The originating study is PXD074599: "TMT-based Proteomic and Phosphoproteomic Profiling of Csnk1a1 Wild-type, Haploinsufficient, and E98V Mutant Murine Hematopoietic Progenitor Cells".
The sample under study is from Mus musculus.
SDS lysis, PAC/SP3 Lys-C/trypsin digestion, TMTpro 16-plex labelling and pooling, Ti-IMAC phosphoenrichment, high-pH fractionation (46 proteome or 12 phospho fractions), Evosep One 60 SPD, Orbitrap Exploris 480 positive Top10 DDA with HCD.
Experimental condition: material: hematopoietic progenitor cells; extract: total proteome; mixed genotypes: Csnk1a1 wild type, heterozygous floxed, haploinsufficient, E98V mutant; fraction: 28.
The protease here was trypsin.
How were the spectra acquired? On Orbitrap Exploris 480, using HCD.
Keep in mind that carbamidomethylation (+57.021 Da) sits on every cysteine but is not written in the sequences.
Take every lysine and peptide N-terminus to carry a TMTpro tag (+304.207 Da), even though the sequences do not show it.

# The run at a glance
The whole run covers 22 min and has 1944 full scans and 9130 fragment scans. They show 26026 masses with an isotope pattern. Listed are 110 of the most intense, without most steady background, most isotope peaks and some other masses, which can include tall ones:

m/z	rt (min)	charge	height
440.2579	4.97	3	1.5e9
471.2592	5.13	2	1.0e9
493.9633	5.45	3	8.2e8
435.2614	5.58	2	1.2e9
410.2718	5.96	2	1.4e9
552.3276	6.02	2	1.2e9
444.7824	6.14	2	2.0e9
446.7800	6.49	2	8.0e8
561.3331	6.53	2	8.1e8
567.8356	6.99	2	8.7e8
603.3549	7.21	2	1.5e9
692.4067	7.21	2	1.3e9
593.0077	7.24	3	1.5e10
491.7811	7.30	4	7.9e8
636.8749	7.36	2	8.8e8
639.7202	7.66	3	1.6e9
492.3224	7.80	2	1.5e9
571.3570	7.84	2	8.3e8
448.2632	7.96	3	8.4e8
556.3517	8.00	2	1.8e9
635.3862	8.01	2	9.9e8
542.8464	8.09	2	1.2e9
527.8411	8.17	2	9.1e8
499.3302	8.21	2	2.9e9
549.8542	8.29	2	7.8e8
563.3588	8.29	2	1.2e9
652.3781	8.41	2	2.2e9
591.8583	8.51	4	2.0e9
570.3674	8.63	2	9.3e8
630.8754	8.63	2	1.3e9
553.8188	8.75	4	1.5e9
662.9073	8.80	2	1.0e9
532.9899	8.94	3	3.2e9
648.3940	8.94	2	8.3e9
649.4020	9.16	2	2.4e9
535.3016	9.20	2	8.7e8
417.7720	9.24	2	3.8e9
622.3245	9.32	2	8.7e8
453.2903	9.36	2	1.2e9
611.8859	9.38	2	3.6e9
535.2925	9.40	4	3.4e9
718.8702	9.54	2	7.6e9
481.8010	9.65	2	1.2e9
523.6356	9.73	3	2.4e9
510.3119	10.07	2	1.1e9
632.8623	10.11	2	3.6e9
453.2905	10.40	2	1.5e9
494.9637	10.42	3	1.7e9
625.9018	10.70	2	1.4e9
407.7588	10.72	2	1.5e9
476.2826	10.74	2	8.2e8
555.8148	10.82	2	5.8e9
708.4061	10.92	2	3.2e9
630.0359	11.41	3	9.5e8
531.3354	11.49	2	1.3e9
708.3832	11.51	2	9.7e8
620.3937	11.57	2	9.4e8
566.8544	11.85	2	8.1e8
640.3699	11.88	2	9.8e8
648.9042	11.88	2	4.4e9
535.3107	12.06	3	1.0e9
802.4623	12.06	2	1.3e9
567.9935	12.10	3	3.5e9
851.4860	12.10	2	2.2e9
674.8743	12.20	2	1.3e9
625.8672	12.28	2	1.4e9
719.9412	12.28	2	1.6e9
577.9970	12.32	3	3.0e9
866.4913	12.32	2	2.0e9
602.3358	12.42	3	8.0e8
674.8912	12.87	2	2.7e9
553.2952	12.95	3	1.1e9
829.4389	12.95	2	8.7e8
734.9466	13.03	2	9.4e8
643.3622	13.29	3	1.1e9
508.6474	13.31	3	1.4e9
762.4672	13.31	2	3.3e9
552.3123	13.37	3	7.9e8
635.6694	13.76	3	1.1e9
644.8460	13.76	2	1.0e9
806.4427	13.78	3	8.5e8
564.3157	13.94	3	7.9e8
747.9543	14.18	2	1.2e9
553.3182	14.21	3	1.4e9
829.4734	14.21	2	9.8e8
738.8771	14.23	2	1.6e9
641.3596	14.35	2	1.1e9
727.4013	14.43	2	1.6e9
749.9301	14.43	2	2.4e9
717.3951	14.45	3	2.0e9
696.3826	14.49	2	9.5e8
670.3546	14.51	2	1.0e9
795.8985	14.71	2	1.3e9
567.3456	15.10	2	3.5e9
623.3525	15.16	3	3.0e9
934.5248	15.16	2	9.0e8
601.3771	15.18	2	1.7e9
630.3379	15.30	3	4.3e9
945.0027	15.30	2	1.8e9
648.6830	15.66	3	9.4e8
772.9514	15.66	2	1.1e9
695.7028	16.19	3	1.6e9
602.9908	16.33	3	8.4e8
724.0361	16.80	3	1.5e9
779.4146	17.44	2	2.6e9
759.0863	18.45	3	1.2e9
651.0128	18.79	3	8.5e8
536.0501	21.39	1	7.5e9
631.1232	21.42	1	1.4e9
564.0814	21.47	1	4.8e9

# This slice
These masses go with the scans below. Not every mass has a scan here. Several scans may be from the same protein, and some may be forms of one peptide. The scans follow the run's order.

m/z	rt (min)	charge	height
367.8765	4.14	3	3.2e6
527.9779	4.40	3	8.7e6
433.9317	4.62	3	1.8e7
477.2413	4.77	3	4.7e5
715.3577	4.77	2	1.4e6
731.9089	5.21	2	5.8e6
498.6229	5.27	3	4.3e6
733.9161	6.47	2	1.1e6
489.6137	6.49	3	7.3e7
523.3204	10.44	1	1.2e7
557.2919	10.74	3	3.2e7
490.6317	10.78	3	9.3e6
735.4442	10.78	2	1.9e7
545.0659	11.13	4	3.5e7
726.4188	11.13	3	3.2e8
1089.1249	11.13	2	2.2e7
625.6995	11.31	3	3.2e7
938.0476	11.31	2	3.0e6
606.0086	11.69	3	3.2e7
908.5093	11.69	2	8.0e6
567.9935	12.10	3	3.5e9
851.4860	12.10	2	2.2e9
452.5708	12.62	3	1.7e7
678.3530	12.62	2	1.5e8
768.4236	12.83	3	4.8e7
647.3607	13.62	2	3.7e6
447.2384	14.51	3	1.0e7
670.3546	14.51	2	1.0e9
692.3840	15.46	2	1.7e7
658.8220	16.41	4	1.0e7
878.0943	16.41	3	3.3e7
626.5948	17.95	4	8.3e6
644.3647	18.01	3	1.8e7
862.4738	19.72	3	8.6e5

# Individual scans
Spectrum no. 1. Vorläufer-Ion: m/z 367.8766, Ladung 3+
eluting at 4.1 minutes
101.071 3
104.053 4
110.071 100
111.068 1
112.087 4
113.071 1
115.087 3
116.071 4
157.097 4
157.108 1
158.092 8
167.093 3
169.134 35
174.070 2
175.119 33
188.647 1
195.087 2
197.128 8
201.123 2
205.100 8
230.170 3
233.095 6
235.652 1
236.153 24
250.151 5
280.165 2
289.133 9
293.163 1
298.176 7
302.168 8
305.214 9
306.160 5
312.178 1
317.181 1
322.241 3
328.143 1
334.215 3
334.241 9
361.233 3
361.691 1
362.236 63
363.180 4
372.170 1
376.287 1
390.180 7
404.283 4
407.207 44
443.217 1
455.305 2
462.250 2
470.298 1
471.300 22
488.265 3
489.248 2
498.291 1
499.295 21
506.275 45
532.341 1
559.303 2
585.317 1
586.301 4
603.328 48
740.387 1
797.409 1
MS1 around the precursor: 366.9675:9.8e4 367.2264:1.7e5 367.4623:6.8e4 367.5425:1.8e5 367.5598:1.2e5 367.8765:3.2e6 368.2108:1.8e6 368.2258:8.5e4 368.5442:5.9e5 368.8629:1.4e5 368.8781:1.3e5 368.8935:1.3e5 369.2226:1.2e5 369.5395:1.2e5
Matched peaks: 175.119 -> y1 +R; 306.160 -> y2 +M; 407.207 -> y3 +T; 506.275 -> y4 +V; 603.328 -> y5 +P; 302.168 -> y5 2+; 740.387 -> y6 +H; 362.236 -> b1 +G; 499.295 -> b2 +H; 250.151 -> b2 2+; 157.108 -> y1-H2O; 158.092 -> y1-NH3; 289.133 -> y2-NH3; 390.180 -> y3-NH3; 488.265 -> y4-H2O; 489.248 -> y4-NH3; 585.317 -> y5-H2O; 586.301 -> y5-NH3; 293.163 -> y5-H2O 2+; 361.691 -> y6-H2O 2+; 334.241 -> a1; 471.300 -> a2; 169.134 -> int PV-CO; 197.128 -> int PV; 201.123 -> int VT; 205.100 -> int TM-CO; 233.095 -> int TM; 280.165 -> int PVT-H2O; 298.176 -> int PVT; 104.053 -> imm M; 110.071 -> imm H; 112.087 -> imm R-NH3; 305.214 -> cleaved tag
Possible peptides:
#1 GHPVTMR (prob. 0.99)
Source protein: 4'-phosphopantetheine phosphatase (Pank4, Q80YV4)

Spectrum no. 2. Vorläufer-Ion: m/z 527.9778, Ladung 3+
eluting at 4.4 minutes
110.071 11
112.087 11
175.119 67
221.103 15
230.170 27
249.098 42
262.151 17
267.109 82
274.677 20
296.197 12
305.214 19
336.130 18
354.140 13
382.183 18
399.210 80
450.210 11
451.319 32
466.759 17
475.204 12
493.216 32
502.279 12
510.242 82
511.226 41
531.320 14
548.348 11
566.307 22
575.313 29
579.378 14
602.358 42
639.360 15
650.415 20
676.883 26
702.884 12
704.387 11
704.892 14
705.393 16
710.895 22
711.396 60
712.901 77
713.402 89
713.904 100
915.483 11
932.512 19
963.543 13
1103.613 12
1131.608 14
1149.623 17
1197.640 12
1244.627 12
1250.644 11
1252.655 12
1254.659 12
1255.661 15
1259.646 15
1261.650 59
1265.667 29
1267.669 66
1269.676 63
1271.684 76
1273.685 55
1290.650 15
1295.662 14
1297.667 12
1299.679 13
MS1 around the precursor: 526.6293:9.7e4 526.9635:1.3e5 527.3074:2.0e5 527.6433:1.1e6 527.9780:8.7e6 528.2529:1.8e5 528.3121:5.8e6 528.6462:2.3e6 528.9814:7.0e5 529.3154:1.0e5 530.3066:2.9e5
Matched peaks: 451.319 -> y1 +K; 579.378 -> y2 +Q; 650.415 -> y3 +A; 963.543 -> y6 +PSE; 548.348 -> b2 +SR; 274.677 -> b2 2+; 932.512 -> b6; 466.759 -> b6 2+; 502.279 -> b7 2+ +A; 1131.608 -> b8 +Q; 566.307 -> b8 2+; 531.320 -> b2-NH3; 602.358 -> b3-NH3; 915.483 -> b6-NH3; 1103.613 -> a8; 112.087 -> imm R-NH3; 305.214 -> cleaved tag
Possible peptides:
#1 SRAPSEAQK (prob. 0.90)
Source protein: Ras association domain-containing protein 4 (Rassf4, Q8CB96)

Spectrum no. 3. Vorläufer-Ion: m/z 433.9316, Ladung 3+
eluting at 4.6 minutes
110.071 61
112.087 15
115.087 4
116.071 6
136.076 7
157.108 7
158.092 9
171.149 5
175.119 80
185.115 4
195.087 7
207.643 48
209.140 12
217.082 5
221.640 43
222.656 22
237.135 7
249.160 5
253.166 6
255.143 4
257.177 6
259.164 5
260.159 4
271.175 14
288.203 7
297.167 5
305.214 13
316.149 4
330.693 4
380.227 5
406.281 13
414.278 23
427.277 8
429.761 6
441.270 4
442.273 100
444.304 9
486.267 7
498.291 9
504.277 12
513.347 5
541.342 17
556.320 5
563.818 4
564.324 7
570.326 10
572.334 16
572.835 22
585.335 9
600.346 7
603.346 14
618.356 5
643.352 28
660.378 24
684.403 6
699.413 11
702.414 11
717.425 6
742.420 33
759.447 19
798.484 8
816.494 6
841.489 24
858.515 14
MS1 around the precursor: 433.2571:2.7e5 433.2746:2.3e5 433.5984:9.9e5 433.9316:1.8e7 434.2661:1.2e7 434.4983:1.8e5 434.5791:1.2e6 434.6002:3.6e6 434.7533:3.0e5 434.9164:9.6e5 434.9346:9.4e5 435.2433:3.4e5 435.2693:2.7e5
Matched peaks: 175.119 -> y1 +R; 444.304 -> y3 +IR; 222.656 -> y3 2+; 660.378 -> y5 +SE; 330.693 -> y5 2+; 759.447 -> y6 +V; 380.227 -> y6 2+; 858.515 -> y7 +V; 429.761 -> y7 2+; 442.273 -> b1 +H; 221.640 -> b1 2+; 541.342 -> b2 +V; 271.175 -> b2 2+; 157.108 -> y1-H2O; 158.092 -> y1-NH3; 427.277 -> y3-NH3; 556.320 -> y4-NH3; 643.352 -> y5-NH3; 742.420 -> y6-NH3; 841.489 -> y7-NH3; 414.278 -> a1; 513.347 -> a2; 217.082 -> int SE; 316.149 -> int VSE; 486.267 -> int SEIR; 110.071 -> imm H; 112.087 -> imm R-NH3; 305.214 -> cleaved tag
Possible peptides:
#1 HVVSEIRR (prob. 0.95)
Source protein: Galactokinase (Galk1, Q9R0N0)

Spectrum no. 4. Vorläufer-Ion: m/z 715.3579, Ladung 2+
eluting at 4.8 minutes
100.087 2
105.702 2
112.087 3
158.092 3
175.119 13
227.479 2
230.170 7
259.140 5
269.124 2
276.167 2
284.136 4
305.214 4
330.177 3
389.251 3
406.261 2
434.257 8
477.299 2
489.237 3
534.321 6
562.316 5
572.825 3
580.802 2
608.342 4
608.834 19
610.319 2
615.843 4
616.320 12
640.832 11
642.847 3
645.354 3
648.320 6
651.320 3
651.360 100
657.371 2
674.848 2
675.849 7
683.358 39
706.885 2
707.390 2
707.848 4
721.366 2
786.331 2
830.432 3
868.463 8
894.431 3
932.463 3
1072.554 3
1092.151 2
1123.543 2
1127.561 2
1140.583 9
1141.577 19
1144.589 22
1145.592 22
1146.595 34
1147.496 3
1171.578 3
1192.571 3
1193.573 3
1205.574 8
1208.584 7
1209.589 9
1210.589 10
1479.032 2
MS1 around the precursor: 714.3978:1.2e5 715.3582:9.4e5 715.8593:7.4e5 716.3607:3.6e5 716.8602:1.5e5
Matched peaks: 175.119 -> y1 +R; 276.167 -> y2 +T; 389.251 -> y3 +L; 721.366 -> y6 +GQM(ox); 434.257 -> b1 +E; 562.316 -> b2 +Q; 894.431 -> b5 +M(ox)GQ; 158.092 -> y1-NH3; 259.140 -> y2-NH3; 657.371 -> y6-CH4SO; 932.463 -> y8-CH4SO; 645.354 -> b3-CH4SO; 830.432 -> b5-CH4SO; 406.261 -> a1; 534.321 -> a2; 683.358 -> parent-CH4SO 2+; 112.087 -> imm R-NH3; 305.214 -> cleaved tag
Possible peptides:
#1 EQM(ox)GQM(ox)LTR (prob. 0.90)
Source protein: Transcriptional regulator QRICH1 (Qrich1, Q3UA37)

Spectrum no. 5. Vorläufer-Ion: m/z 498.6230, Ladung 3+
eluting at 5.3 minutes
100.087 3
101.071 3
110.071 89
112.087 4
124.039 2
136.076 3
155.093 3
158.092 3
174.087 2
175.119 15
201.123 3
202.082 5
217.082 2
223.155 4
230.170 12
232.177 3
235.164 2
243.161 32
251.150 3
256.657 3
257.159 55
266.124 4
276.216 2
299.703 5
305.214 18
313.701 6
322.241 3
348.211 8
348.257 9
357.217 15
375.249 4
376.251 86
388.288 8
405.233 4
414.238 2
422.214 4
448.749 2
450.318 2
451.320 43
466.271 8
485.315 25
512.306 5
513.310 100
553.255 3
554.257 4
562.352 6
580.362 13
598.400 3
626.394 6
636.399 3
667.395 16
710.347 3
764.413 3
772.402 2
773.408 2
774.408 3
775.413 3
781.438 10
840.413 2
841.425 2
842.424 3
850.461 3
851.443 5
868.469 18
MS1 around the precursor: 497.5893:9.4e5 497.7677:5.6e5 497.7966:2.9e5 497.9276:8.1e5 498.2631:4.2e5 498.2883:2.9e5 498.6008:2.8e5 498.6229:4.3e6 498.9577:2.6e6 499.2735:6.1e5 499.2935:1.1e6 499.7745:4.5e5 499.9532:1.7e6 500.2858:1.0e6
Matched peaks: 451.320 -> y1 +K; 580.362 -> y2 +E; 667.395 -> y3 +S; 781.438 -> y4 +N; 868.469 -> y5 +S; 376.251 -> b1 +A; 513.310 -> b2 +H; 257.159 -> b2 2+; 626.394 -> b3 +I; 313.701 -> b3 2+; 357.217 -> b4 2+ +S; 414.238 -> b5 2+ +N; 562.352 -> y2-H2O; 764.413 -> y4-NH3; 850.461 -> y5-H2O; 851.443 -> y5-NH3; 348.211 -> b4-H2O 2+; 405.233 -> b5-H2O 2+; 448.749 -> b6-H2O 2+; 348.257 -> a1; 485.315 -> a2; 598.400 -> a3; 174.087 -> int SN-CO; 201.123 -> int IS; 202.082 -> int SN; 217.082 -> int SE; 223.155 -> int HI-CO; 251.150 -> int HI; 110.071 -> imm H; 305.214 -> cleaved tag
Possible peptides:
#1 AHISNSEK (prob. 0.99)
Source protein: Integrator complex subunit 13 (IntS13, Q8QZV7)

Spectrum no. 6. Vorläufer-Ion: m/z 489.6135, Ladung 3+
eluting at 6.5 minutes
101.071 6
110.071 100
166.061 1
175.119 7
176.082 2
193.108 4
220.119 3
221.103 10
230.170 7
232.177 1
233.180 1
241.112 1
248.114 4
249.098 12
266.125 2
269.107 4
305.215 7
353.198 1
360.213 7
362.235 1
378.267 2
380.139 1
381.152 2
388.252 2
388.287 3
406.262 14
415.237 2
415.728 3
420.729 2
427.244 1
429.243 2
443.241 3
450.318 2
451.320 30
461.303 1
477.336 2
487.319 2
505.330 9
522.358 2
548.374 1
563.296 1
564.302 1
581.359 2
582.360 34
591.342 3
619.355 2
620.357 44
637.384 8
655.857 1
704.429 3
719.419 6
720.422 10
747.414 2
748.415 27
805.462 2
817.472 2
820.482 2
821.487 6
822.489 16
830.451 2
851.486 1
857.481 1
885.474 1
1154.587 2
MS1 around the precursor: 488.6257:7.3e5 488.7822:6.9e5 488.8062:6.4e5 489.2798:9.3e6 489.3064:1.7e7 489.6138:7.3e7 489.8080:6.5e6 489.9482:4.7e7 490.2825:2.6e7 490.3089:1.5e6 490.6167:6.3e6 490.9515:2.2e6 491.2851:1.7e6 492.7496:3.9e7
Matched peaks: 451.320 -> y1 +K; 582.360 -> y2 +M; 719.419 -> y3 +H; 360.213 -> y3 2+; 406.262 -> b1 +T; 505.330 -> b2 +V; 620.357 -> b3 +D; 748.415 -> b4 +Q; 885.474 -> b5 +H; 443.241 -> b5 2+; 830.451 -> y4-NH3; 415.728 -> y4-NH3 2+; 487.319 -> b2-H2O; 378.267 -> a1; 477.336 -> a2; 720.422 -> a4; 857.481 -> a5; 241.112 -> int HM-CO; 266.125 -> int QH; 269.107 -> int HM; 381.152 -> int DQH; 101.071 -> imm Q; 110.071 -> imm H; 305.215 -> cleaved tag
Possible peptides:
#1 TVDQHMK (prob. 0.99)
Source protein: Transcriptional regulator QRICH1 (Qrich1, Q3UA37)

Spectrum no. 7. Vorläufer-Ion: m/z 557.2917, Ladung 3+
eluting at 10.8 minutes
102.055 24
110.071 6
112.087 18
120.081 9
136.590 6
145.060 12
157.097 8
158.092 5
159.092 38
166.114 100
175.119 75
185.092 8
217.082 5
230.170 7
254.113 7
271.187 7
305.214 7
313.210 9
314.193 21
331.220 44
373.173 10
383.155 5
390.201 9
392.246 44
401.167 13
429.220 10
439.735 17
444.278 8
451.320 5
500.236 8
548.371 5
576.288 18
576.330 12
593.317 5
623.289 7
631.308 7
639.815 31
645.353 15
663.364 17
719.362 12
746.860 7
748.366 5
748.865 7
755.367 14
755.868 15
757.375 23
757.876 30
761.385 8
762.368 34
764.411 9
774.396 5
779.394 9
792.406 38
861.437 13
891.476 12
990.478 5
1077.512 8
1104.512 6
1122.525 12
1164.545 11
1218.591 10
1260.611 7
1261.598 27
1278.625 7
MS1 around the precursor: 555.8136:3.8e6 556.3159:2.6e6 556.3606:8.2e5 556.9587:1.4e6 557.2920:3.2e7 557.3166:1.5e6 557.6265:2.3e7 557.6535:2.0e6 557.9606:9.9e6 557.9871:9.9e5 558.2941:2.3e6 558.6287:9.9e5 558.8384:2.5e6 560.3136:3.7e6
Matched peaks: 175.119 -> y1 +R; 331.220 -> y2 +R; 166.114 -> y2 2+; 593.317 -> y4 +FD; 779.394 -> y5 +W; 390.201 -> y5 2+; 439.735 -> y6 2+ +V; 1278.625 -> y10; 639.815 -> y10 2+; 392.246 -> b1 +S; 576.330 -> b3 +PS; 663.364 -> b4 +S; 792.406 -> b5 +E; 891.476 -> b6 +V; 158.092 -> y1-NH3; 313.210 -> y2-H2O; 314.193 -> y2-NH3; 429.220 -> y3-NH3; 576.288 -> y4-NH3; 761.385 -> y5-H2O; 762.368 -> y5-NH3; 861.437 -> y6-NH3; 990.478 -> y7-NH3; 1077.512 -> y8-NH3; 1164.545 -> y9-NH3; 1260.611 -> y10-H2O; 1261.598 -> y10-NH3; 645.353 -> b4-H2O; 774.396 -> b5-H2O; 764.411 -> a5; 157.097 -> int PS-CO; 185.092 -> int PS; 217.082 -> int SE; 401.167 -> int PSSE; 500.236 -> int PSSEV; 102.055 -> imm E; 112.087 -> imm R-NH3; 120.081 -> imm F; 159.092 -> imm W; 305.214 -> cleaved tag
Possible peptides:
#1 SPSSEVWFDRR (prob. 0.99)
Source protein: Serine/threonine-protein kinase mTOR (Mtor, Q9JLN9)

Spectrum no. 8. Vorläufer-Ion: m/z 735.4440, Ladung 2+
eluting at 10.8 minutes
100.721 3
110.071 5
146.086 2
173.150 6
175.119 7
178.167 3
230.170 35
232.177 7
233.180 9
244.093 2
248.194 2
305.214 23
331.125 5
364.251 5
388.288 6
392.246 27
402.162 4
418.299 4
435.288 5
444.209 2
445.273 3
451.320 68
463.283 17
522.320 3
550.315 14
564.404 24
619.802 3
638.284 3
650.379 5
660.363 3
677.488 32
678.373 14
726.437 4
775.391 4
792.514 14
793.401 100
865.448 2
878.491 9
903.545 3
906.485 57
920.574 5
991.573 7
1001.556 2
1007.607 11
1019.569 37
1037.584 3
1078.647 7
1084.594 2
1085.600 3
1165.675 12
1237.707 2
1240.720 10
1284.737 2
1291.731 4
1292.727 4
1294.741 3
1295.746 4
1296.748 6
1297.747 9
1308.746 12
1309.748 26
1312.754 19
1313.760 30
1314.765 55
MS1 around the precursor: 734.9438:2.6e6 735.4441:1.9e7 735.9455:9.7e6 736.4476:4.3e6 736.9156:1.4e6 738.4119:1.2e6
Matched peaks: 451.320 -> y1 +K; 564.404 -> y2 +I; 677.488 -> y3 +L; 792.514 -> y4 +D; 920.574 -> y5 +Q; 1007.607 -> y6 +S; 1078.647 -> y7 +A; 392.246 -> b1 +S; 463.283 -> b2 +A; 550.315 -> b3 +S; 678.373 -> b4 +Q; 793.401 -> b5 +D; 906.485 -> b6 +L; 1019.569 -> b7 +I; 903.545 -> y5-NH3; 445.273 -> b2-H2O; 660.363 -> b4-H2O; 775.391 -> b5-H2O; 1001.556 -> b7-H2O; 364.251 -> a1; 435.288 -> a2; 522.320 -> a3; 650.379 -> a4; 878.491 -> a6; 991.573 -> a7; 726.437 -> parent-H2O 2+; 244.093 -> int QD; 331.125 -> int SQD; 402.162 -> int ASQD; 444.209 -> int SQDL; 305.214 -> cleaved tag
Possible peptides:
#1 SASQDLIK (prob. 0.99)
Source protein: LIM and calponin homology domains-containing protein 1 (Limch1, Q3UH68)

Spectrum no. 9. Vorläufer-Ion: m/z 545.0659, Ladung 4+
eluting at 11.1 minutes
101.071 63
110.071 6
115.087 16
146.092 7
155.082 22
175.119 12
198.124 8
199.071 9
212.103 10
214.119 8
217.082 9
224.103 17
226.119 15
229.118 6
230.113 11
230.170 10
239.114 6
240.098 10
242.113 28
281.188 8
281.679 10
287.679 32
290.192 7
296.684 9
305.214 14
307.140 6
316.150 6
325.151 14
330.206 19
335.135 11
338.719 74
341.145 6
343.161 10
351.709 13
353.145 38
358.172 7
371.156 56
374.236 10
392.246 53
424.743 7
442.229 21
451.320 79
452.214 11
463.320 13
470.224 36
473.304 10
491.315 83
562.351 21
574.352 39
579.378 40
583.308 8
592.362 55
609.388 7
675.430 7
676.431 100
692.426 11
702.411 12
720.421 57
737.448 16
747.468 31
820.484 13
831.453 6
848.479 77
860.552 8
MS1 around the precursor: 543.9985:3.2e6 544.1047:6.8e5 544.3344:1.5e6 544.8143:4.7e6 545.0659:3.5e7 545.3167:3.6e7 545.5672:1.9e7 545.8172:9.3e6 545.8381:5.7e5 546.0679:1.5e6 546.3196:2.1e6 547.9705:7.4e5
Matched peaks: 451.320 -> y1 +K; 579.378 -> y2 +Q; 290.192 -> y2 2+; 676.431 -> y3 +P; 338.719 -> y3 2+; 747.468 -> y4 +A; 374.236 -> y4 2+; 860.552 -> y5 +I; 392.246 -> b1 +S; 491.315 -> b2 +V; 592.362 -> b3 +T; 720.421 -> b4 +Q; 848.479 -> b5 +Q; 562.351 -> y2-NH3; 281.679 -> y2-NH3 2+; 330.206 -> y3-NH3 2+; 473.304 -> b2-H2O; 574.352 -> b3-H2O; 702.411 -> b4-H2O; 831.453 -> b5-NH3; 463.320 -> a2; 692.426 -> a4; 820.484 -> a5; 155.082 -> int PG; 198.124 -> int QP-CO; 199.071 -> int SE-H2O; 212.103 -> int TQ-H2O; 217.082 -> int SE; 224.103 -> int PGS-H2O; 226.119 -> int QP; 229.118 -> int EV; 230.113 -> int TQ; 242.113 -> int PGS; 316.150 -> int SEV; 358.172 -> int TQQ; 371.156 -> int PGSE; 470.224 -> int PGSEV; 583.308 -> int PGSEVI; 101.071 -> imm Q; 305.214 -> cleaved tag
Possible peptides:
#1 SVTQQPGSEVIAPQK (prob. 0.99)
Source protein: Valine--tRNA ligase (Vars1, Q9Z1Q9)

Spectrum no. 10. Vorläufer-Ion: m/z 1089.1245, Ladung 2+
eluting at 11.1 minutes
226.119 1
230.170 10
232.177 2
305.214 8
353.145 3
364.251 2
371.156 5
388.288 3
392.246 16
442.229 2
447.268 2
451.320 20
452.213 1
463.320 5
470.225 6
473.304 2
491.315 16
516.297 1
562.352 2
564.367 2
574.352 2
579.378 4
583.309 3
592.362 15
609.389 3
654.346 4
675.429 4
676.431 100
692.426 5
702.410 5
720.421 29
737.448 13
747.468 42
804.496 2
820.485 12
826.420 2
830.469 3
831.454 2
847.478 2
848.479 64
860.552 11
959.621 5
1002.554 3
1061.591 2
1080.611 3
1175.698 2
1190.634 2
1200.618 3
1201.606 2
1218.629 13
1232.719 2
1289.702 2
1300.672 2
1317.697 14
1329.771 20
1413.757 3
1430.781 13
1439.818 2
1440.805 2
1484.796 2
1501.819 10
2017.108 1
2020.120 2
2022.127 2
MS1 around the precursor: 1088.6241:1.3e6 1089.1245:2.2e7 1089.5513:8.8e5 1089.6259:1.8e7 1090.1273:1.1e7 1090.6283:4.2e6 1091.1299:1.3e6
Same neutral mass as scan 9, at another charge and at about the same time. Shared peaks include scan 9's b3, b4, b5, y1, y2, y3, y4 and y5.
Matched peaks: 451.320 -> y1 +K; 579.378 -> y2 +Q; 676.431 -> y3 +P; 747.468 -> y4 +A; 860.552 -> y5 +I; 959.621 -> y6 +V; 1175.698 -> y8 +SE; 1232.719 -> y9 +G; 1329.771 -> y10 +P; 392.246 -> b1 +S; 491.315 -> b2 +V; 592.362 -> b3 +T; 720.421 -> b4 +Q; 848.479 -> b5 +Q; 1002.554 -> b7 +PG; 1218.629 -> b9 +SE; 1317.697 -> b10 +V; 1430.781 -> b11 +I; 1501.819 -> b12 +A; 562.352 -> y2-NH3; 1439.818 -> y11-H2O; 1440.805 -> y11-NH3; 473.304 -> b2-H2O; 574.352 -> b3-H2O; 702.410 -> b4-H2O; 830.469 -> b5-H2O; 831.454 -> b5-NH3; 1200.618 -> b9-H2O; 1201.606 -> b9-NH3; 1300.672 -> b10-NH3; 1413.757 -> b11-NH3; 1484.796 -> b12-NH3; 364.251 -> a1; 463.320 -> a2; 564.367 -> a3; 692.426 -> a4; 820.485 -> a5; 1190.634 -> a9; 1289.702 -> a10; 1080.611 -> parent-NH3 2+; 226.119 -> int QP; 371.156 -> int PGSE; 470.225 -> int PGSEV; 583.309 -> int PGSEVI; 305.214 -> cleaved tag
Possible peptides:
#1 SVTQQPGSEVIAPQK (prob. 0.99)
Source protein: Valine--tRNA ligase (Vars1, Q9Z1Q9)

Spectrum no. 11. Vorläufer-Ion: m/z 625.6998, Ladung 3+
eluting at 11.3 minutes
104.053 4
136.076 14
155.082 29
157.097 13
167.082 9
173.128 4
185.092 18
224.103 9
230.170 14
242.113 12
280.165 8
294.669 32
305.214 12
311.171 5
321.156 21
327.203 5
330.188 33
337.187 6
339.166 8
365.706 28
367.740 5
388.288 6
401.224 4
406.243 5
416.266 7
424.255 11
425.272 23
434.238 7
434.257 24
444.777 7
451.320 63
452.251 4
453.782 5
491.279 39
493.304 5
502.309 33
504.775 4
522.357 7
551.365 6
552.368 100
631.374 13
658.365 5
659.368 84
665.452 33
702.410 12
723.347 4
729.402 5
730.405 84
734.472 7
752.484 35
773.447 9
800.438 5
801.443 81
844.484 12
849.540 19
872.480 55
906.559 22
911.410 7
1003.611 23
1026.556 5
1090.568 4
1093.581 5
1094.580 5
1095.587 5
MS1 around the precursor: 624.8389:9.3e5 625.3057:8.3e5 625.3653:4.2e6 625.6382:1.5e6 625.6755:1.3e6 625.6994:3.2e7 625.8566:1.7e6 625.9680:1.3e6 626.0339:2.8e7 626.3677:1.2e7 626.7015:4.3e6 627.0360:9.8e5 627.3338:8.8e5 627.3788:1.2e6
Matched peaks: 451.320 -> y1 +K; 552.368 -> y2 +T; 665.452 -> y3 +L; 752.484 -> y4 +S; 849.540 -> y5 +P; 425.272 -> y5 2+; 906.559 -> y6 +G; 453.782 -> y6 2+; 1003.611 -> y7 +P; 502.309 -> y7 2+; 434.257 -> b1 +E; 491.279 -> b2 +G; 659.368 -> b4 +PA; 730.405 -> b5 +A; 801.443 -> b6 +A; 872.480 -> b7 +A; 1026.556 -> b9 +PG; 734.472 -> y4-H2O; 367.740 -> y4-H2O 2+; 416.266 -> y5-H2O 2+; 444.777 -> y6-H2O 2+; 493.304 -> y7-H2O 2+; 631.374 -> a4; 702.410 -> a5; 773.447 -> a6; 844.484 -> a7; 155.082 -> int GP; 157.097 -> int PS-CO; 167.082 -> int PS-H2O; 185.092 -> int PS; 224.103 -> int GPS-H2O; 242.113 -> int GPS; 311.171 -> int PAAA; 339.166 -> int PGPS; 452.251 -> int PGPSL; 305.214 -> cleaved tag
Possible peptides:
#1 EGPAAAAPGPSLTK (prob. 0.99)
Source protein: LIM and calponin homology domains-containing protein 1 (Limch1, Q3UH68)

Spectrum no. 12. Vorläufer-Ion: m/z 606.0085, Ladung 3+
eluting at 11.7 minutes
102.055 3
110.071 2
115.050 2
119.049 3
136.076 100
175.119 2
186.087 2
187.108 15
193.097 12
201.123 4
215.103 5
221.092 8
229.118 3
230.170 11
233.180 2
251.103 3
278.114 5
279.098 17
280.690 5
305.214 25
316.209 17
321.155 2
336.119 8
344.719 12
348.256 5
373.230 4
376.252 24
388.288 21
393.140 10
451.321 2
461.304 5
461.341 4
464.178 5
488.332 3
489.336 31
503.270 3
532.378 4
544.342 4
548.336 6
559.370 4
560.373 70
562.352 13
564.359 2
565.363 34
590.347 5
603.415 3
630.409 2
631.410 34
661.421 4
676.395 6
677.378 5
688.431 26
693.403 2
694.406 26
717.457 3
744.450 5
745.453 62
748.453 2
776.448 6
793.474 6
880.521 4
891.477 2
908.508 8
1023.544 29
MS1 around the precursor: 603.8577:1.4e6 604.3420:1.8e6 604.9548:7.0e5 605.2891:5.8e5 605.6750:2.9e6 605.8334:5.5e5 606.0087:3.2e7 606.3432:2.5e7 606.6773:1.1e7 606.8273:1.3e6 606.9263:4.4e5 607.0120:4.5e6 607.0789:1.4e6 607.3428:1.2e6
Matched peaks: 565.363 -> y2 +KN; 694.406 -> y3 +E; 793.474 -> y4 +V; 376.252 -> b1 +A; 489.336 -> b2 +L; 560.373 -> b3 +A; 631.410 -> b4 +A; 688.431 -> b5 +G; 745.453 -> b6 +G; 908.508 -> b7 +Y; 1023.544 -> b8 +D; 115.050 -> y1-H2O; 548.336 -> y2-NH3; 676.395 -> y3-H2O; 677.378 -> y3-NH3; 776.448 -> y4-NH3; 891.477 -> y5-NH3; 348.256 -> a1; 461.341 -> a2; 532.378 -> a3; 603.415 -> a4; 717.457 -> a6; 880.521 -> a7; 186.087 -> int AGG; 187.108 -> int DV-CO; 193.097 -> int GY-CO; 201.123 -> int VE-CO; 215.103 -> int DV; 221.092 -> int GY; 229.118 -> int VE; 251.103 -> int YD-CO; 278.114 -> int GGY; 279.098 -> int YD; 336.119 -> int GYD; 393.140 -> int GGYD; 544.342 -> int EK-H2O; 562.352 -> int EK; 661.421 -> int VEK; 102.055 -> imm E; 136.076 -> imm Y; 305.214 -> cleaved tag
Possible peptides:
#1 ALAAGGYDVEKN (prob. 0.99)
Source protein: Histone H1.5 (H1-5, P43276)

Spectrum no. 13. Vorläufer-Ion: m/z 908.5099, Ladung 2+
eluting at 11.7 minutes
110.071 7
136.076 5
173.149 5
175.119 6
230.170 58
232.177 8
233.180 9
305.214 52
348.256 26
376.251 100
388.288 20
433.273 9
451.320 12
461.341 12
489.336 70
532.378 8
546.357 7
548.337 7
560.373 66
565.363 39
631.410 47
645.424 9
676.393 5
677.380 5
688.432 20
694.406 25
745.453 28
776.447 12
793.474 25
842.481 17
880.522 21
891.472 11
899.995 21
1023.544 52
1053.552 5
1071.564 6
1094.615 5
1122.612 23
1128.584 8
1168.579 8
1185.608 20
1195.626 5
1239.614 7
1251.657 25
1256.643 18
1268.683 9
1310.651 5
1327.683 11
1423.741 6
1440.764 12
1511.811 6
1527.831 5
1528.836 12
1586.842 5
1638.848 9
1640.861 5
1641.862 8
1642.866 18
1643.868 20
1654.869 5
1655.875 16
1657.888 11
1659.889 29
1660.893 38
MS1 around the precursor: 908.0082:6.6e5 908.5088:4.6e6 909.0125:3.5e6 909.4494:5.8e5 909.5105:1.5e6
The same neutral mass as scan 12, in a different charge state and at about the same time. Shared peaks include that scan's b3, b4, b5, b6, b8, y2, y3 and y4.
Matched peaks: 565.363 -> y2 +KN; 694.406 -> y3 +E; 793.474 -> y4 +V; 1071.564 -> y6 +YD; 1128.584 -> y7 +G; 1185.608 -> y8 +G; 1256.643 -> y9 +A; 1327.683 -> y10 +A; 1440.764 -> y11 +L; 376.251 -> b1 +A; 489.336 -> b2 +L; 560.373 -> b3 +A; 631.410 -> b4 +A; 688.432 -> b5 +G; 745.453 -> b6 +G; 1023.544 -> b8 +YD; 1122.612 -> b9 +V; 1251.657 -> b10 +E; 842.481 -> b11 2+ +K; 548.337 -> y2-NH3; 676.393 -> y3-H2O; 677.380 -> y3-NH3; 776.447 -> y4-NH3; 891.472 -> y5-NH3; 1053.552 -> y6-H2O; 1168.579 -> y8-NH3; 1239.614 -> y9-NH3; 1310.651 -> y10-NH3; 1423.741 -> y11-NH3; 348.256 -> a1; 461.341 -> a2; 532.378 -> a3; 1094.615 -> a9; 899.995 -> parent-NH3 2+; 136.076 -> imm Y; 305.214 -> cleaved tag
Possible peptides:
#1 ALAAGGYDVEKN (prob. 0.99)
Source protein: Histone H1.5 (H1-5, P43276)

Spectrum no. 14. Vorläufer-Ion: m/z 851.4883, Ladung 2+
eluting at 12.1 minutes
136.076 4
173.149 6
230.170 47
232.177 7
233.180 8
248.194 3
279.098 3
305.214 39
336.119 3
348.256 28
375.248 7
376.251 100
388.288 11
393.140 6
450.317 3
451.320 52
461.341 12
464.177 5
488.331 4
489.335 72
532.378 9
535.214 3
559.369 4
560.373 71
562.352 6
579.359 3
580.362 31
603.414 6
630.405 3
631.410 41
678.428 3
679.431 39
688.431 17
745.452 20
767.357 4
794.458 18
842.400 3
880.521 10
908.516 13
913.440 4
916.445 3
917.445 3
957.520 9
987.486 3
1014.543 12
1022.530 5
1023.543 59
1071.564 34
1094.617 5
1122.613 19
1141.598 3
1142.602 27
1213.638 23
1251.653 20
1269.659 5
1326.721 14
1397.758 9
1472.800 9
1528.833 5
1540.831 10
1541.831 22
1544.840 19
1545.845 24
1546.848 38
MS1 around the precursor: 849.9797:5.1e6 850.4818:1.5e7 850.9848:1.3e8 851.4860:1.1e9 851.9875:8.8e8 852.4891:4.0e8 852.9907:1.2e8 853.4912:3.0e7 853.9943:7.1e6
Compared with scan 12, the neutral mass is about 114.04 Da lighter. Recurring here: scan 12's b1, b2, b3, b4, b5, b6, b7 and b8. Shifted by that mass: scan 12's y2 to 451.320 (y1 here), y3 to 580.362 (y2 here), y4 to 679.431 (y3 here).
Matched peaks: 451.320 -> y1 +K; 580.362 -> y2 +E; 679.431 -> y3 +V; 794.458 -> y4 +D; 957.520 -> y5 +Y; 1014.543 -> y6 +G; 1071.564 -> y7 +G; 1142.602 -> y8 +A; 1213.638 -> y9 +A; 1326.721 -> y10 +L; 376.251 -> b1 +A; 489.335 -> b2 +L; 560.373 -> b3 +A; 631.410 -> b4 +A; 688.431 -> b5 +G; 745.452 -> b6 +G; 908.516 -> b7 +Y; 1023.543 -> b8 +D; 1122.613 -> b9 +V; 1251.653 -> b10 +E; 562.352 -> y2-H2O; 348.256 -> a1; 461.341 -> a2; 532.378 -> a3; 603.414 -> a4; 880.521 -> a7; 1094.617 -> a9; 279.098 -> int YD; 336.119 -> int GYD; 393.140 -> int GGYD; 136.076 -> imm Y; 305.214 -> cleaved tag
Possible peptides:
#1 ALAAGGYDVEK (prob. 0.99)
Source protein: Histone H1.5 (H1-5, P43276)

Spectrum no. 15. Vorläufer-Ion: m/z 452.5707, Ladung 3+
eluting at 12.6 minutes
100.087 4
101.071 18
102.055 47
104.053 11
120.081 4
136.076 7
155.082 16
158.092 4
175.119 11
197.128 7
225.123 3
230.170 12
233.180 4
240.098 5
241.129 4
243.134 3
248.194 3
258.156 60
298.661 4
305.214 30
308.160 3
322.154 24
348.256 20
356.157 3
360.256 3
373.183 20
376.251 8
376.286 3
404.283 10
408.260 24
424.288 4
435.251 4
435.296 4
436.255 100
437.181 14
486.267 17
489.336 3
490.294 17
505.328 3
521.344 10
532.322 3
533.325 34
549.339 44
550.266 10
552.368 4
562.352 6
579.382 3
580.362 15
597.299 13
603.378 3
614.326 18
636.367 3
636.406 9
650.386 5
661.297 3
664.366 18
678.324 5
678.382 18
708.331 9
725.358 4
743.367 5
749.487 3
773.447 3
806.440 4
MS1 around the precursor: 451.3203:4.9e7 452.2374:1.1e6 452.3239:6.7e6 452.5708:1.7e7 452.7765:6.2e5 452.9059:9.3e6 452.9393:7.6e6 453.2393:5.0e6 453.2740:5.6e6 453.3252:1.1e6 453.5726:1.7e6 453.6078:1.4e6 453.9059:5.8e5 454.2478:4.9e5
Matched peaks: 175.119 -> y1 +R; 322.154 -> y2 +M(ox); 437.181 -> y3 +D; 550.266 -> y4 +L; 678.324 -> y5 +Q; 436.255 -> b1 +M; 549.339 -> b2 +L; 678.382 -> b3 +E; 806.440 -> b4 +Q; 158.092 -> y1-NH3; 258.156 -> y2-CH4SO; 373.183 -> y3-CH4SO; 486.267 -> y4-CH4SO; 614.326 -> y5-CH4SO; 661.297 -> y5-NH3; 743.367 -> y6-CH4SO; 408.260 -> a1; 521.344 -> a2; 650.386 -> a3; 101.071 -> imm Q; 102.055 -> imm E; 104.053 -> imm M; 305.214 -> cleaved tag
Possible peptides:
#1 MLEQLDM(ox)R (prob. 0.99)
Source protein: ATP-dependent RNA helicase DDX39A (Ddx39a, Q8VDW0) (or a close relative)

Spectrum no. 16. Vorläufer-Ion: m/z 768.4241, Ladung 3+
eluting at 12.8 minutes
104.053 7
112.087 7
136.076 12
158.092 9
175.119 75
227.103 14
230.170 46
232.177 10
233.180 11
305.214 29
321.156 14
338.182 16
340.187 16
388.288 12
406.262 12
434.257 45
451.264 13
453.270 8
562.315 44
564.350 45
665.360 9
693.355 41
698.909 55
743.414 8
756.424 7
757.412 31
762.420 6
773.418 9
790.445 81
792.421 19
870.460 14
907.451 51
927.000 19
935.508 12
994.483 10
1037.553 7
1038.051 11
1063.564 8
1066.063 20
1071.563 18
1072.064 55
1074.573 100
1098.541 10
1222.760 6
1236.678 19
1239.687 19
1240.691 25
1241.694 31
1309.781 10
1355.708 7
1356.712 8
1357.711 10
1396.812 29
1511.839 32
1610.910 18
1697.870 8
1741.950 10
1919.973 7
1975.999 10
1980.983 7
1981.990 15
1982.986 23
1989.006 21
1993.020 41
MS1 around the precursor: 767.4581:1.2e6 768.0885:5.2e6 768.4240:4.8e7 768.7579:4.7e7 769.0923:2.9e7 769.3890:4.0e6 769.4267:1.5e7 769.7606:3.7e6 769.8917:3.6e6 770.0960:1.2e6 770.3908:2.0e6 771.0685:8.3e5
Matched peaks: 175.119 -> y1 +R; 338.182 -> y2 +Y; 451.264 -> y3 +L; 564.350 -> y4 +L; 790.445 -> y6 +PE; 1309.781 -> y8 +SK; 1396.812 -> y9 +S; 698.909 -> y9 2+; 1511.839 -> y10 +D; 756.424 -> y10 2+; 1610.910 -> y11 +V; 1741.950 -> y12 +M; 935.508 -> y13 2+ +Q; 434.257 -> b1 +E; 562.315 -> b2 +Q; 693.355 -> b3 +M; 792.421 -> b4 +V; 907.451 -> b5 +D; 994.483 -> b6 +S; 757.412 -> b8 2+ +SK; 870.460 -> b10 2+ +PE; 927.000 -> b11 2+ +L; 158.092 -> y1-NH3; 321.156 -> y2-NH3; 773.418 -> y6-NH3; 406.262 -> a1; 665.360 -> a3; 762.420 -> parent-H2O 3+; 227.103 -> int PE; 340.187 -> int PEL; 453.270 -> int PELL; 104.053 -> imm M; 112.087 -> imm R-NH3; 136.076 -> imm Y; 305.214 -> cleaved tag
Possible peptides:
#1 EQMVDSSKPELLYR (prob. 0.99)
Source protein: Alpha-1,3-mannosyl-glycoprotein 2-beta-N-acetylglucosaminyltransferase (Mgat1, P27808)

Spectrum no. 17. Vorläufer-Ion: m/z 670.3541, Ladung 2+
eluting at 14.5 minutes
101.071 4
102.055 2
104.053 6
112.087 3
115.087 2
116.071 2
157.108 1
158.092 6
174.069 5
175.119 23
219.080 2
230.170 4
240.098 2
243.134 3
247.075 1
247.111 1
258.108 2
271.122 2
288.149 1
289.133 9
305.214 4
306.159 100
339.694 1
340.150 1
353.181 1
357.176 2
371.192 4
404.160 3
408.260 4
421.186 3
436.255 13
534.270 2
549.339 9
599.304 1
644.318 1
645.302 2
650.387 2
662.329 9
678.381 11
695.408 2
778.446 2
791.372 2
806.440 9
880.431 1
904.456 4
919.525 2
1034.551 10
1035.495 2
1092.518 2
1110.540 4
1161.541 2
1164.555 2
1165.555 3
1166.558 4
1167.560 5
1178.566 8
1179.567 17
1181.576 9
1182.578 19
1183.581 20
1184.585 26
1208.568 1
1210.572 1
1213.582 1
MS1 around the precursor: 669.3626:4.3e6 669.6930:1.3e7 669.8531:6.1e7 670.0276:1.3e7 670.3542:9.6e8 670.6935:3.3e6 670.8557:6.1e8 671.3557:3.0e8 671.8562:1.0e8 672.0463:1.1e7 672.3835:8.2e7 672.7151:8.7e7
Against scan 15, this peptide measures about 16.00 Da lighter. Recurring here: scan 15's b1, b2, b3, b4 and y1. Moved by the same mass: that scan's y2 to 306.159, y3 to 421.186, y4 to 534.270, y5 to 662.329.
Matched peaks: 175.119 -> y1 +R; 306.159 -> y2 +M; 421.186 -> y3 +D; 534.270 -> y4 +L; 662.329 -> y5 +Q; 791.372 -> y6 +E; 904.456 -> y7 +L; 436.255 -> b1 +M; 549.339 -> b2 +L; 678.381 -> b3 +E; 806.440 -> b4 +Q; 919.525 -> b5 +L; 1034.551 -> b6 +D; 157.108 -> y1-H2O; 158.092 -> y1-NH3; 288.149 -> y2-H2O; 289.133 -> y2-NH3; 404.160 -> y3-NH3; 644.318 -> y5-H2O; 645.302 -> y5-NH3; 408.260 -> a1; 650.387 -> a3; 778.446 -> a4; 219.080 -> int DM-CO; 240.098 -> int EQ-H2O; 243.134 -> int LE; 247.075 -> int DM; 258.108 -> int EQ; 353.181 -> int LEQ-H2O; 357.176 -> int QLD; 371.192 -> int LEQ; 101.071 -> imm Q; 102.055 -> imm E; 104.053 -> imm M; 112.087 -> imm R-NH3; 305.214 -> cleaved tag
Possible peptides:
#1 MLEQLDMR (prob. 0.99)
Source protein: ATP-dependent RNA helicase DDX39A (Ddx39a, Q8VDW0) (or a close relative)

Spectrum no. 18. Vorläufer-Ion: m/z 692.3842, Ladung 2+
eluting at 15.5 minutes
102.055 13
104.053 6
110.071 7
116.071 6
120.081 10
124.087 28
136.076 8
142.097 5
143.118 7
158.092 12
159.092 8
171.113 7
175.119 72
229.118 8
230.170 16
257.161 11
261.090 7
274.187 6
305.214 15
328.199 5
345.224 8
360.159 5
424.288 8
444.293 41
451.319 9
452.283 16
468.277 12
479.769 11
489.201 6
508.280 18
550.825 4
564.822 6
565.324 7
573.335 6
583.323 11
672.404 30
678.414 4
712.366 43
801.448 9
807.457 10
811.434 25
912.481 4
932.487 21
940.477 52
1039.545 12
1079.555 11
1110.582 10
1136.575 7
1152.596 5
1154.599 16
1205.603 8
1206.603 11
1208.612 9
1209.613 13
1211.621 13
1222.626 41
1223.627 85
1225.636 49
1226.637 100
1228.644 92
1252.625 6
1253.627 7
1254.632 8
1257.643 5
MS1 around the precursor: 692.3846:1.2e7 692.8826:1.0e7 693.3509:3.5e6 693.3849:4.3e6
Matched peaks: 175.119 -> y1 +R; 274.187 -> y2 +V; 345.224 -> y3 +A; 444.293 -> y4 +V; 573.335 -> y5 +E; 672.404 -> y6 +V; 801.448 -> y7 +E; 932.487 -> y8 +M; 452.283 -> b1 +F; 583.323 -> b2 +M; 712.366 -> b3 +E; 811.434 -> b4 +V; 940.477 -> b5 +E; 1039.545 -> b6 +V; 1110.582 -> b7 +A; 158.092 -> y1-NH3; 257.161 -> y2-NH3; 328.199 -> y3-NH3; 424.288 -> a1; 912.481 -> a5; 360.159 -> int MEV; 489.201 -> int MEVE; 102.055 -> imm E; 104.053 -> imm M; 120.081 -> imm F; 305.214 -> cleaved tag
Possible peptides:
#1 FMEVEVAVR (prob. 0.99)
Source protein: Exportin-T (Xpot, Q9CRT8)

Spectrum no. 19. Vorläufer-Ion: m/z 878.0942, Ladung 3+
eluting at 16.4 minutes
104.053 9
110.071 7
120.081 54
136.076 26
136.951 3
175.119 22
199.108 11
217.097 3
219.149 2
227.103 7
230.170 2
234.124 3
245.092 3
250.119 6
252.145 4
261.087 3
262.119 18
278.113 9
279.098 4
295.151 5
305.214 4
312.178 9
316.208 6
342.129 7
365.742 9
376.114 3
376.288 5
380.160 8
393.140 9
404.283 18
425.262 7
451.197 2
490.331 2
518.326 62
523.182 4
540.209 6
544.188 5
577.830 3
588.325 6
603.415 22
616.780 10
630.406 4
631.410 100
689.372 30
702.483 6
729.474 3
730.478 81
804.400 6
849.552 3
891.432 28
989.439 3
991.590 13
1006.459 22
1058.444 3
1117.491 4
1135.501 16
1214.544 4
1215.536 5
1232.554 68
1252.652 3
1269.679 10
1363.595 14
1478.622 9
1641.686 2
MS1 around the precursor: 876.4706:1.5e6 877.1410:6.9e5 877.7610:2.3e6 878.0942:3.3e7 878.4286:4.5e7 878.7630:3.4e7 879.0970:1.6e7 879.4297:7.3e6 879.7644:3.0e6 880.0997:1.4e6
Matched peaks: 175.119 -> y1 +R; 312.178 -> y2 +H; 425.262 -> y3 +L; 588.325 -> y4 +Y; 689.372 -> y5 +T; 804.400 -> y6 +D; 891.432 -> y7 +S; 1006.459 -> y8 +D; 1135.501 -> y9 +E; 1232.554 -> y10 +P; 616.780 -> y10 2+; 1363.595 -> y11 +M; 1478.622 -> y12 +D; 1641.686 -> y13 +Y; 404.283 -> b1 +V; 518.326 -> b2 +N; 631.410 -> b3 +I; 730.478 -> b4 +V; 991.590 -> b6 +FN; 1269.679 -> b8 +YD; 295.151 -> y2-NH3; 989.439 -> y8-NH3; 1117.491 -> y9-H2O; 1214.544 -> y10-H2O; 1215.536 -> y10-NH3; 1252.652 -> b8-NH3; 376.288 -> a1; 490.331 -> a2; 603.415 -> a3; 702.483 -> a4; 199.108 -> int PE-CO; 227.103 -> int PE; 234.124 -> int FN-CO; 250.119 -> int NY-CO; 262.119 -> int FN; 278.113 -> int NY; 279.098 -> int YD; 342.129 -> int PED; 393.140 -> int NYD; 540.209 -> int FNYD; 544.188 -> int PEDSD; 104.053 -> imm M; 110.071 -> imm H; 120.081 -> imm F; 136.076 -> imm Y; 305.214 -> cleaved tag
Possible peptides:
#1 VNIVFNYDMPEDSDTYLHR (prob. 0.99)
Source protein: ATP-dependent RNA helicase DDX39A (Ddx39a, Q8VDW0)

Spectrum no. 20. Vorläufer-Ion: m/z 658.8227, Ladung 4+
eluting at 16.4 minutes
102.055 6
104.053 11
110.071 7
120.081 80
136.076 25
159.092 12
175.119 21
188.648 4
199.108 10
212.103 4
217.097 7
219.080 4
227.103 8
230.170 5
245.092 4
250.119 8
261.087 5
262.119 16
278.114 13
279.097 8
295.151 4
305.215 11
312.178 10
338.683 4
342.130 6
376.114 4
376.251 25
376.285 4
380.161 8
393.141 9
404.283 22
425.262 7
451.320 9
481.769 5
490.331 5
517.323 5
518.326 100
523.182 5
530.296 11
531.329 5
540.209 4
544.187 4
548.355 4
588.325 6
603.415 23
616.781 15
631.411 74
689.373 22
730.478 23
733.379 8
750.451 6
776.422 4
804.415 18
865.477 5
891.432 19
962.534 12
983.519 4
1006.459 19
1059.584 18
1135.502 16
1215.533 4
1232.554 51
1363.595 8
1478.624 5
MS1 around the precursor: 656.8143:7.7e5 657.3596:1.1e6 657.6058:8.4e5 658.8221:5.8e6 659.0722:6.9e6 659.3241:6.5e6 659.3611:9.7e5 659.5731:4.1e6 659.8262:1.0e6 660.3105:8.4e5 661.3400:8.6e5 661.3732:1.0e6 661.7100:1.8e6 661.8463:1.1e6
Same neutral mass as scan 19, at another charge and at about the same time. Recurring here: that scan's y5, y7, y8, y9, y10, y10 2+, y11 and y12.
Matched peaks: 175.119 -> y1 +R; 312.178 -> y2 +H; 425.262 -> y3 +L; 588.325 -> y4 +Y; 689.373 -> y5 +T; 891.432 -> y7 +SD; 1006.459 -> y8 +D; 1135.502 -> y9 +E; 1232.554 -> y10 +P; 616.781 -> y10 2+; 1363.595 -> y11 +M; 1478.624 -> y12 +D; 404.283 -> b1 +V; 518.326 -> b2 +N; 631.411 -> b3 +I; 730.478 -> b4 +V; 295.151 -> y2-NH3; 1215.533 -> y10-NH3; 376.285 -> a1; 490.331 -> a2; 603.415 -> a3; 199.108 -> int PE-CO; 227.103 -> int PE; 250.119 -> int NY-CO; 262.119 -> int FN; 278.114 -> int NY; 279.097 -> int YD; 342.130 -> int PED; 393.141 -> int NYD; 540.209 -> int FNYD; 544.187 -> int PEDSD; 102.055 -> imm E; 104.053 -> imm M; 110.071 -> imm H; 120.081 -> imm F; 136.076 -> imm Y; 305.215 -> cleaved tag
Possible peptides:
#1 VNIVFNYDMPEDSDTYLHR (prob. 0.99)
Source protein: ATP-dependent RNA helicase DDX39A (Ddx39a, Q8VDW0)

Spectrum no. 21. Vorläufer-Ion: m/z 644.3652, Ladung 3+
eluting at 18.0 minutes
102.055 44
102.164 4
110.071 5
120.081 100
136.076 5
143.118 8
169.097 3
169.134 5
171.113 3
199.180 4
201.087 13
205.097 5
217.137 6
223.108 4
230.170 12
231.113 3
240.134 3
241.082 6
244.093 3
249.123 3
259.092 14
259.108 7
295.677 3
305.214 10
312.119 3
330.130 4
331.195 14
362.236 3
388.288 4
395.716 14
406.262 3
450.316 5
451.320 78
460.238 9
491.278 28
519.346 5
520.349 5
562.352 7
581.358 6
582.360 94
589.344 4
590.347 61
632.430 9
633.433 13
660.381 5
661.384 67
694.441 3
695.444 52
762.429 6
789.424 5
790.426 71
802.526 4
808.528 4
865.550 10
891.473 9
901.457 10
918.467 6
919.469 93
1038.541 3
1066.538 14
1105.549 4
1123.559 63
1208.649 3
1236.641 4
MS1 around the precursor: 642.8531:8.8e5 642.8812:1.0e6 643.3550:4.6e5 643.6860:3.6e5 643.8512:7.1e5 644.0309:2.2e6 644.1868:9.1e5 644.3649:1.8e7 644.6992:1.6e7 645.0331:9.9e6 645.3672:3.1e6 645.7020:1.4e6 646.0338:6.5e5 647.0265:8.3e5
Matched peaks: 451.320 -> y1 +K; 582.360 -> y2 +M; 695.444 -> y3 +I; 808.528 -> y4 +I; 865.550 -> y5 +G; 362.236 -> b1 +G; 491.278 -> b2 +E; 590.347 -> b3 +V; 661.384 -> b4 +A; 790.426 -> b5 +E; 919.469 -> b6 +E; 1066.538 -> b7 +F; 1123.559 -> b8 +G; 1236.641 -> b9 +I; 901.457 -> b6-H2O; 1105.549 -> b8-H2O; 562.352 -> a3; 762.429 -> a5; 891.473 -> a6; 1038.541 -> a7; 1208.649 -> a9; 143.118 -> int VA-CO; 171.113 -> int VA; 201.087 -> int AE; 205.097 -> int FG; 241.082 -> int EE-H2O; 259.092 -> int EE; 312.119 -> int AEE-H2O; 330.130 -> int AEE; 102.055 -> imm E; 120.081 -> imm F; 305.214 -> cleaved tag
Possible peptides:
#1 GEVAEEFGIIMK (prob. 0.99)
Source protein: Ubiquitin carboxyl-terminal hydrolase 8 (Usp8, Q80U87)

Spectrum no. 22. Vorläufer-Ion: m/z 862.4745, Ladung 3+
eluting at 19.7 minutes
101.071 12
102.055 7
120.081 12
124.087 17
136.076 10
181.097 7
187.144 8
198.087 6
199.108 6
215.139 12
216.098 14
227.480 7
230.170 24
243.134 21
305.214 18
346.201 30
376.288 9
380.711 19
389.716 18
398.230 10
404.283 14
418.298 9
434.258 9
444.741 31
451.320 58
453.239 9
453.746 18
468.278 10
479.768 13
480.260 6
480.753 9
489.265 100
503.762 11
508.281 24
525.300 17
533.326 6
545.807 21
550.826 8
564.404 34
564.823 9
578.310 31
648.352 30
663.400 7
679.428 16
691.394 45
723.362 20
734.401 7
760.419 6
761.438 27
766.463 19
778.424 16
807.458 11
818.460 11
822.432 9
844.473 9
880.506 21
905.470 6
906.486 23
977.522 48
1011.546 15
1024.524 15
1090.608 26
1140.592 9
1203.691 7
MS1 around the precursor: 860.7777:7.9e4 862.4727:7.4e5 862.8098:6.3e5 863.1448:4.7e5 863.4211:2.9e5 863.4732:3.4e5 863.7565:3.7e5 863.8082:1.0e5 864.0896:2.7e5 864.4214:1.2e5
Matched peaks: none made
Possible peptides: unidentified

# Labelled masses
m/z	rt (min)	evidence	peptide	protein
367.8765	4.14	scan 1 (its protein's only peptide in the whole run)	GHPVTMR	Pank4 (rests on one peptide)
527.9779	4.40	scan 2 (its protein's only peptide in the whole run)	SRAPSEAQK	Rassf4 (rests on one peptide)
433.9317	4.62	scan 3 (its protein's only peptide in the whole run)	HVVSEIRR	Galk1 (rests on one peptide)
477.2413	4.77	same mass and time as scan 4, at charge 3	EQM(ox)GQM(ox)LTR	Qrich1
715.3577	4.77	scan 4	EQM(ox)GQM(ox)LTR	Qrich1
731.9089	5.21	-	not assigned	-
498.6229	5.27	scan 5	AHISNSEK	IntS13
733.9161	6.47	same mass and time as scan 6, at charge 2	TVDQHMK	Qrich1
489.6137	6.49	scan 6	TVDQHMK	Qrich1
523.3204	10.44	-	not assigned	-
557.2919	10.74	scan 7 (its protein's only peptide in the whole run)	SPSSEVWFDRR	Mtor (rests on one peptide)
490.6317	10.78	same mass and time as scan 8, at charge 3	SASQDLIK	Limch1
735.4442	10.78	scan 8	SASQDLIK	Limch1
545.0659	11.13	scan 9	SVTQQPGSEVIAPQK	Vars1
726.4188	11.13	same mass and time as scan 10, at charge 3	SVTQQPGSEVIAPQK	Vars1
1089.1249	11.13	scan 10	SVTQQPGSEVIAPQK	Vars1
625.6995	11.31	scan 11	EGPAAAAPGPSLTK	Limch1
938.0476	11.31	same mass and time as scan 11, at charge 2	EGPAAAAPGPSLTK	Limch1
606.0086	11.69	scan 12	ALAAGGYDVEKN	H1-5
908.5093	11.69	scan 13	ALAAGGYDVEKN	H1-5
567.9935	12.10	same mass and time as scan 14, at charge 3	ALAAGGYDVEK	H1-5
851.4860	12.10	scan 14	ALAAGGYDVEK	H1-5
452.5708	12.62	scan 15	MLEQLDM(ox)R	Ddx39a (or a close relative)
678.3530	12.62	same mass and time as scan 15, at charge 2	MLEQLDM(ox)R	Ddx39a (or a close relative)
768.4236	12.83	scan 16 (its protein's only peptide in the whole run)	EQMVDSSKPELLYR	Mgat1 (rests on one peptide)
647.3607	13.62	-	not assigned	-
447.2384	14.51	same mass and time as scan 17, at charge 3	MLEQLDMR	Ddx39a (or a close relative)
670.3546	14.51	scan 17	MLEQLDMR	Ddx39a (or a close relative)
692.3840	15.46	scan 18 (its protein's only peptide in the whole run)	FMEVEVAVR	Xpot (rests on one peptide)
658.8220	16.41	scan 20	VNIVFNYDMPEDSDTYLHR	Ddx39a
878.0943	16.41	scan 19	VNIVFNYDMPEDSDTYLHR	Ddx39a
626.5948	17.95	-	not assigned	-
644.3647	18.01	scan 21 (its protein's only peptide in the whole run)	GEVAEEFGIIMK	Usp8 (rests on one peptide)
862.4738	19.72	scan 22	not assigned	-

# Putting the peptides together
- Scans 4 and 6: 2 peptides of Transcriptional regulator QRICH1 (Qrich1, Q3UA37). These scans cover residues 639-645 and 749-757 of its 777 residues.
- Scans 8 and 11: 2 peptides of LIM and calponin homology domains-containing protein 1 (Limch1, Q3UH68). These scans cover residues 377-384 and 577-590 of its 1057 residues.
- Scans 12, 13 and 14: 2 peptides of Histone H1.5 (H1-5, P43276). These scans cover residues 65-76 of its 223 residues.
- Scans 15, 17, 19 and 20: 2 peptides of ATP-dependent RNA helicase DDX39A (Ddx39a, Q8VDW0). These scans cover residues 200-207 and 355-373 of its 427 residues. 1 of the peptides could also come from a close relative.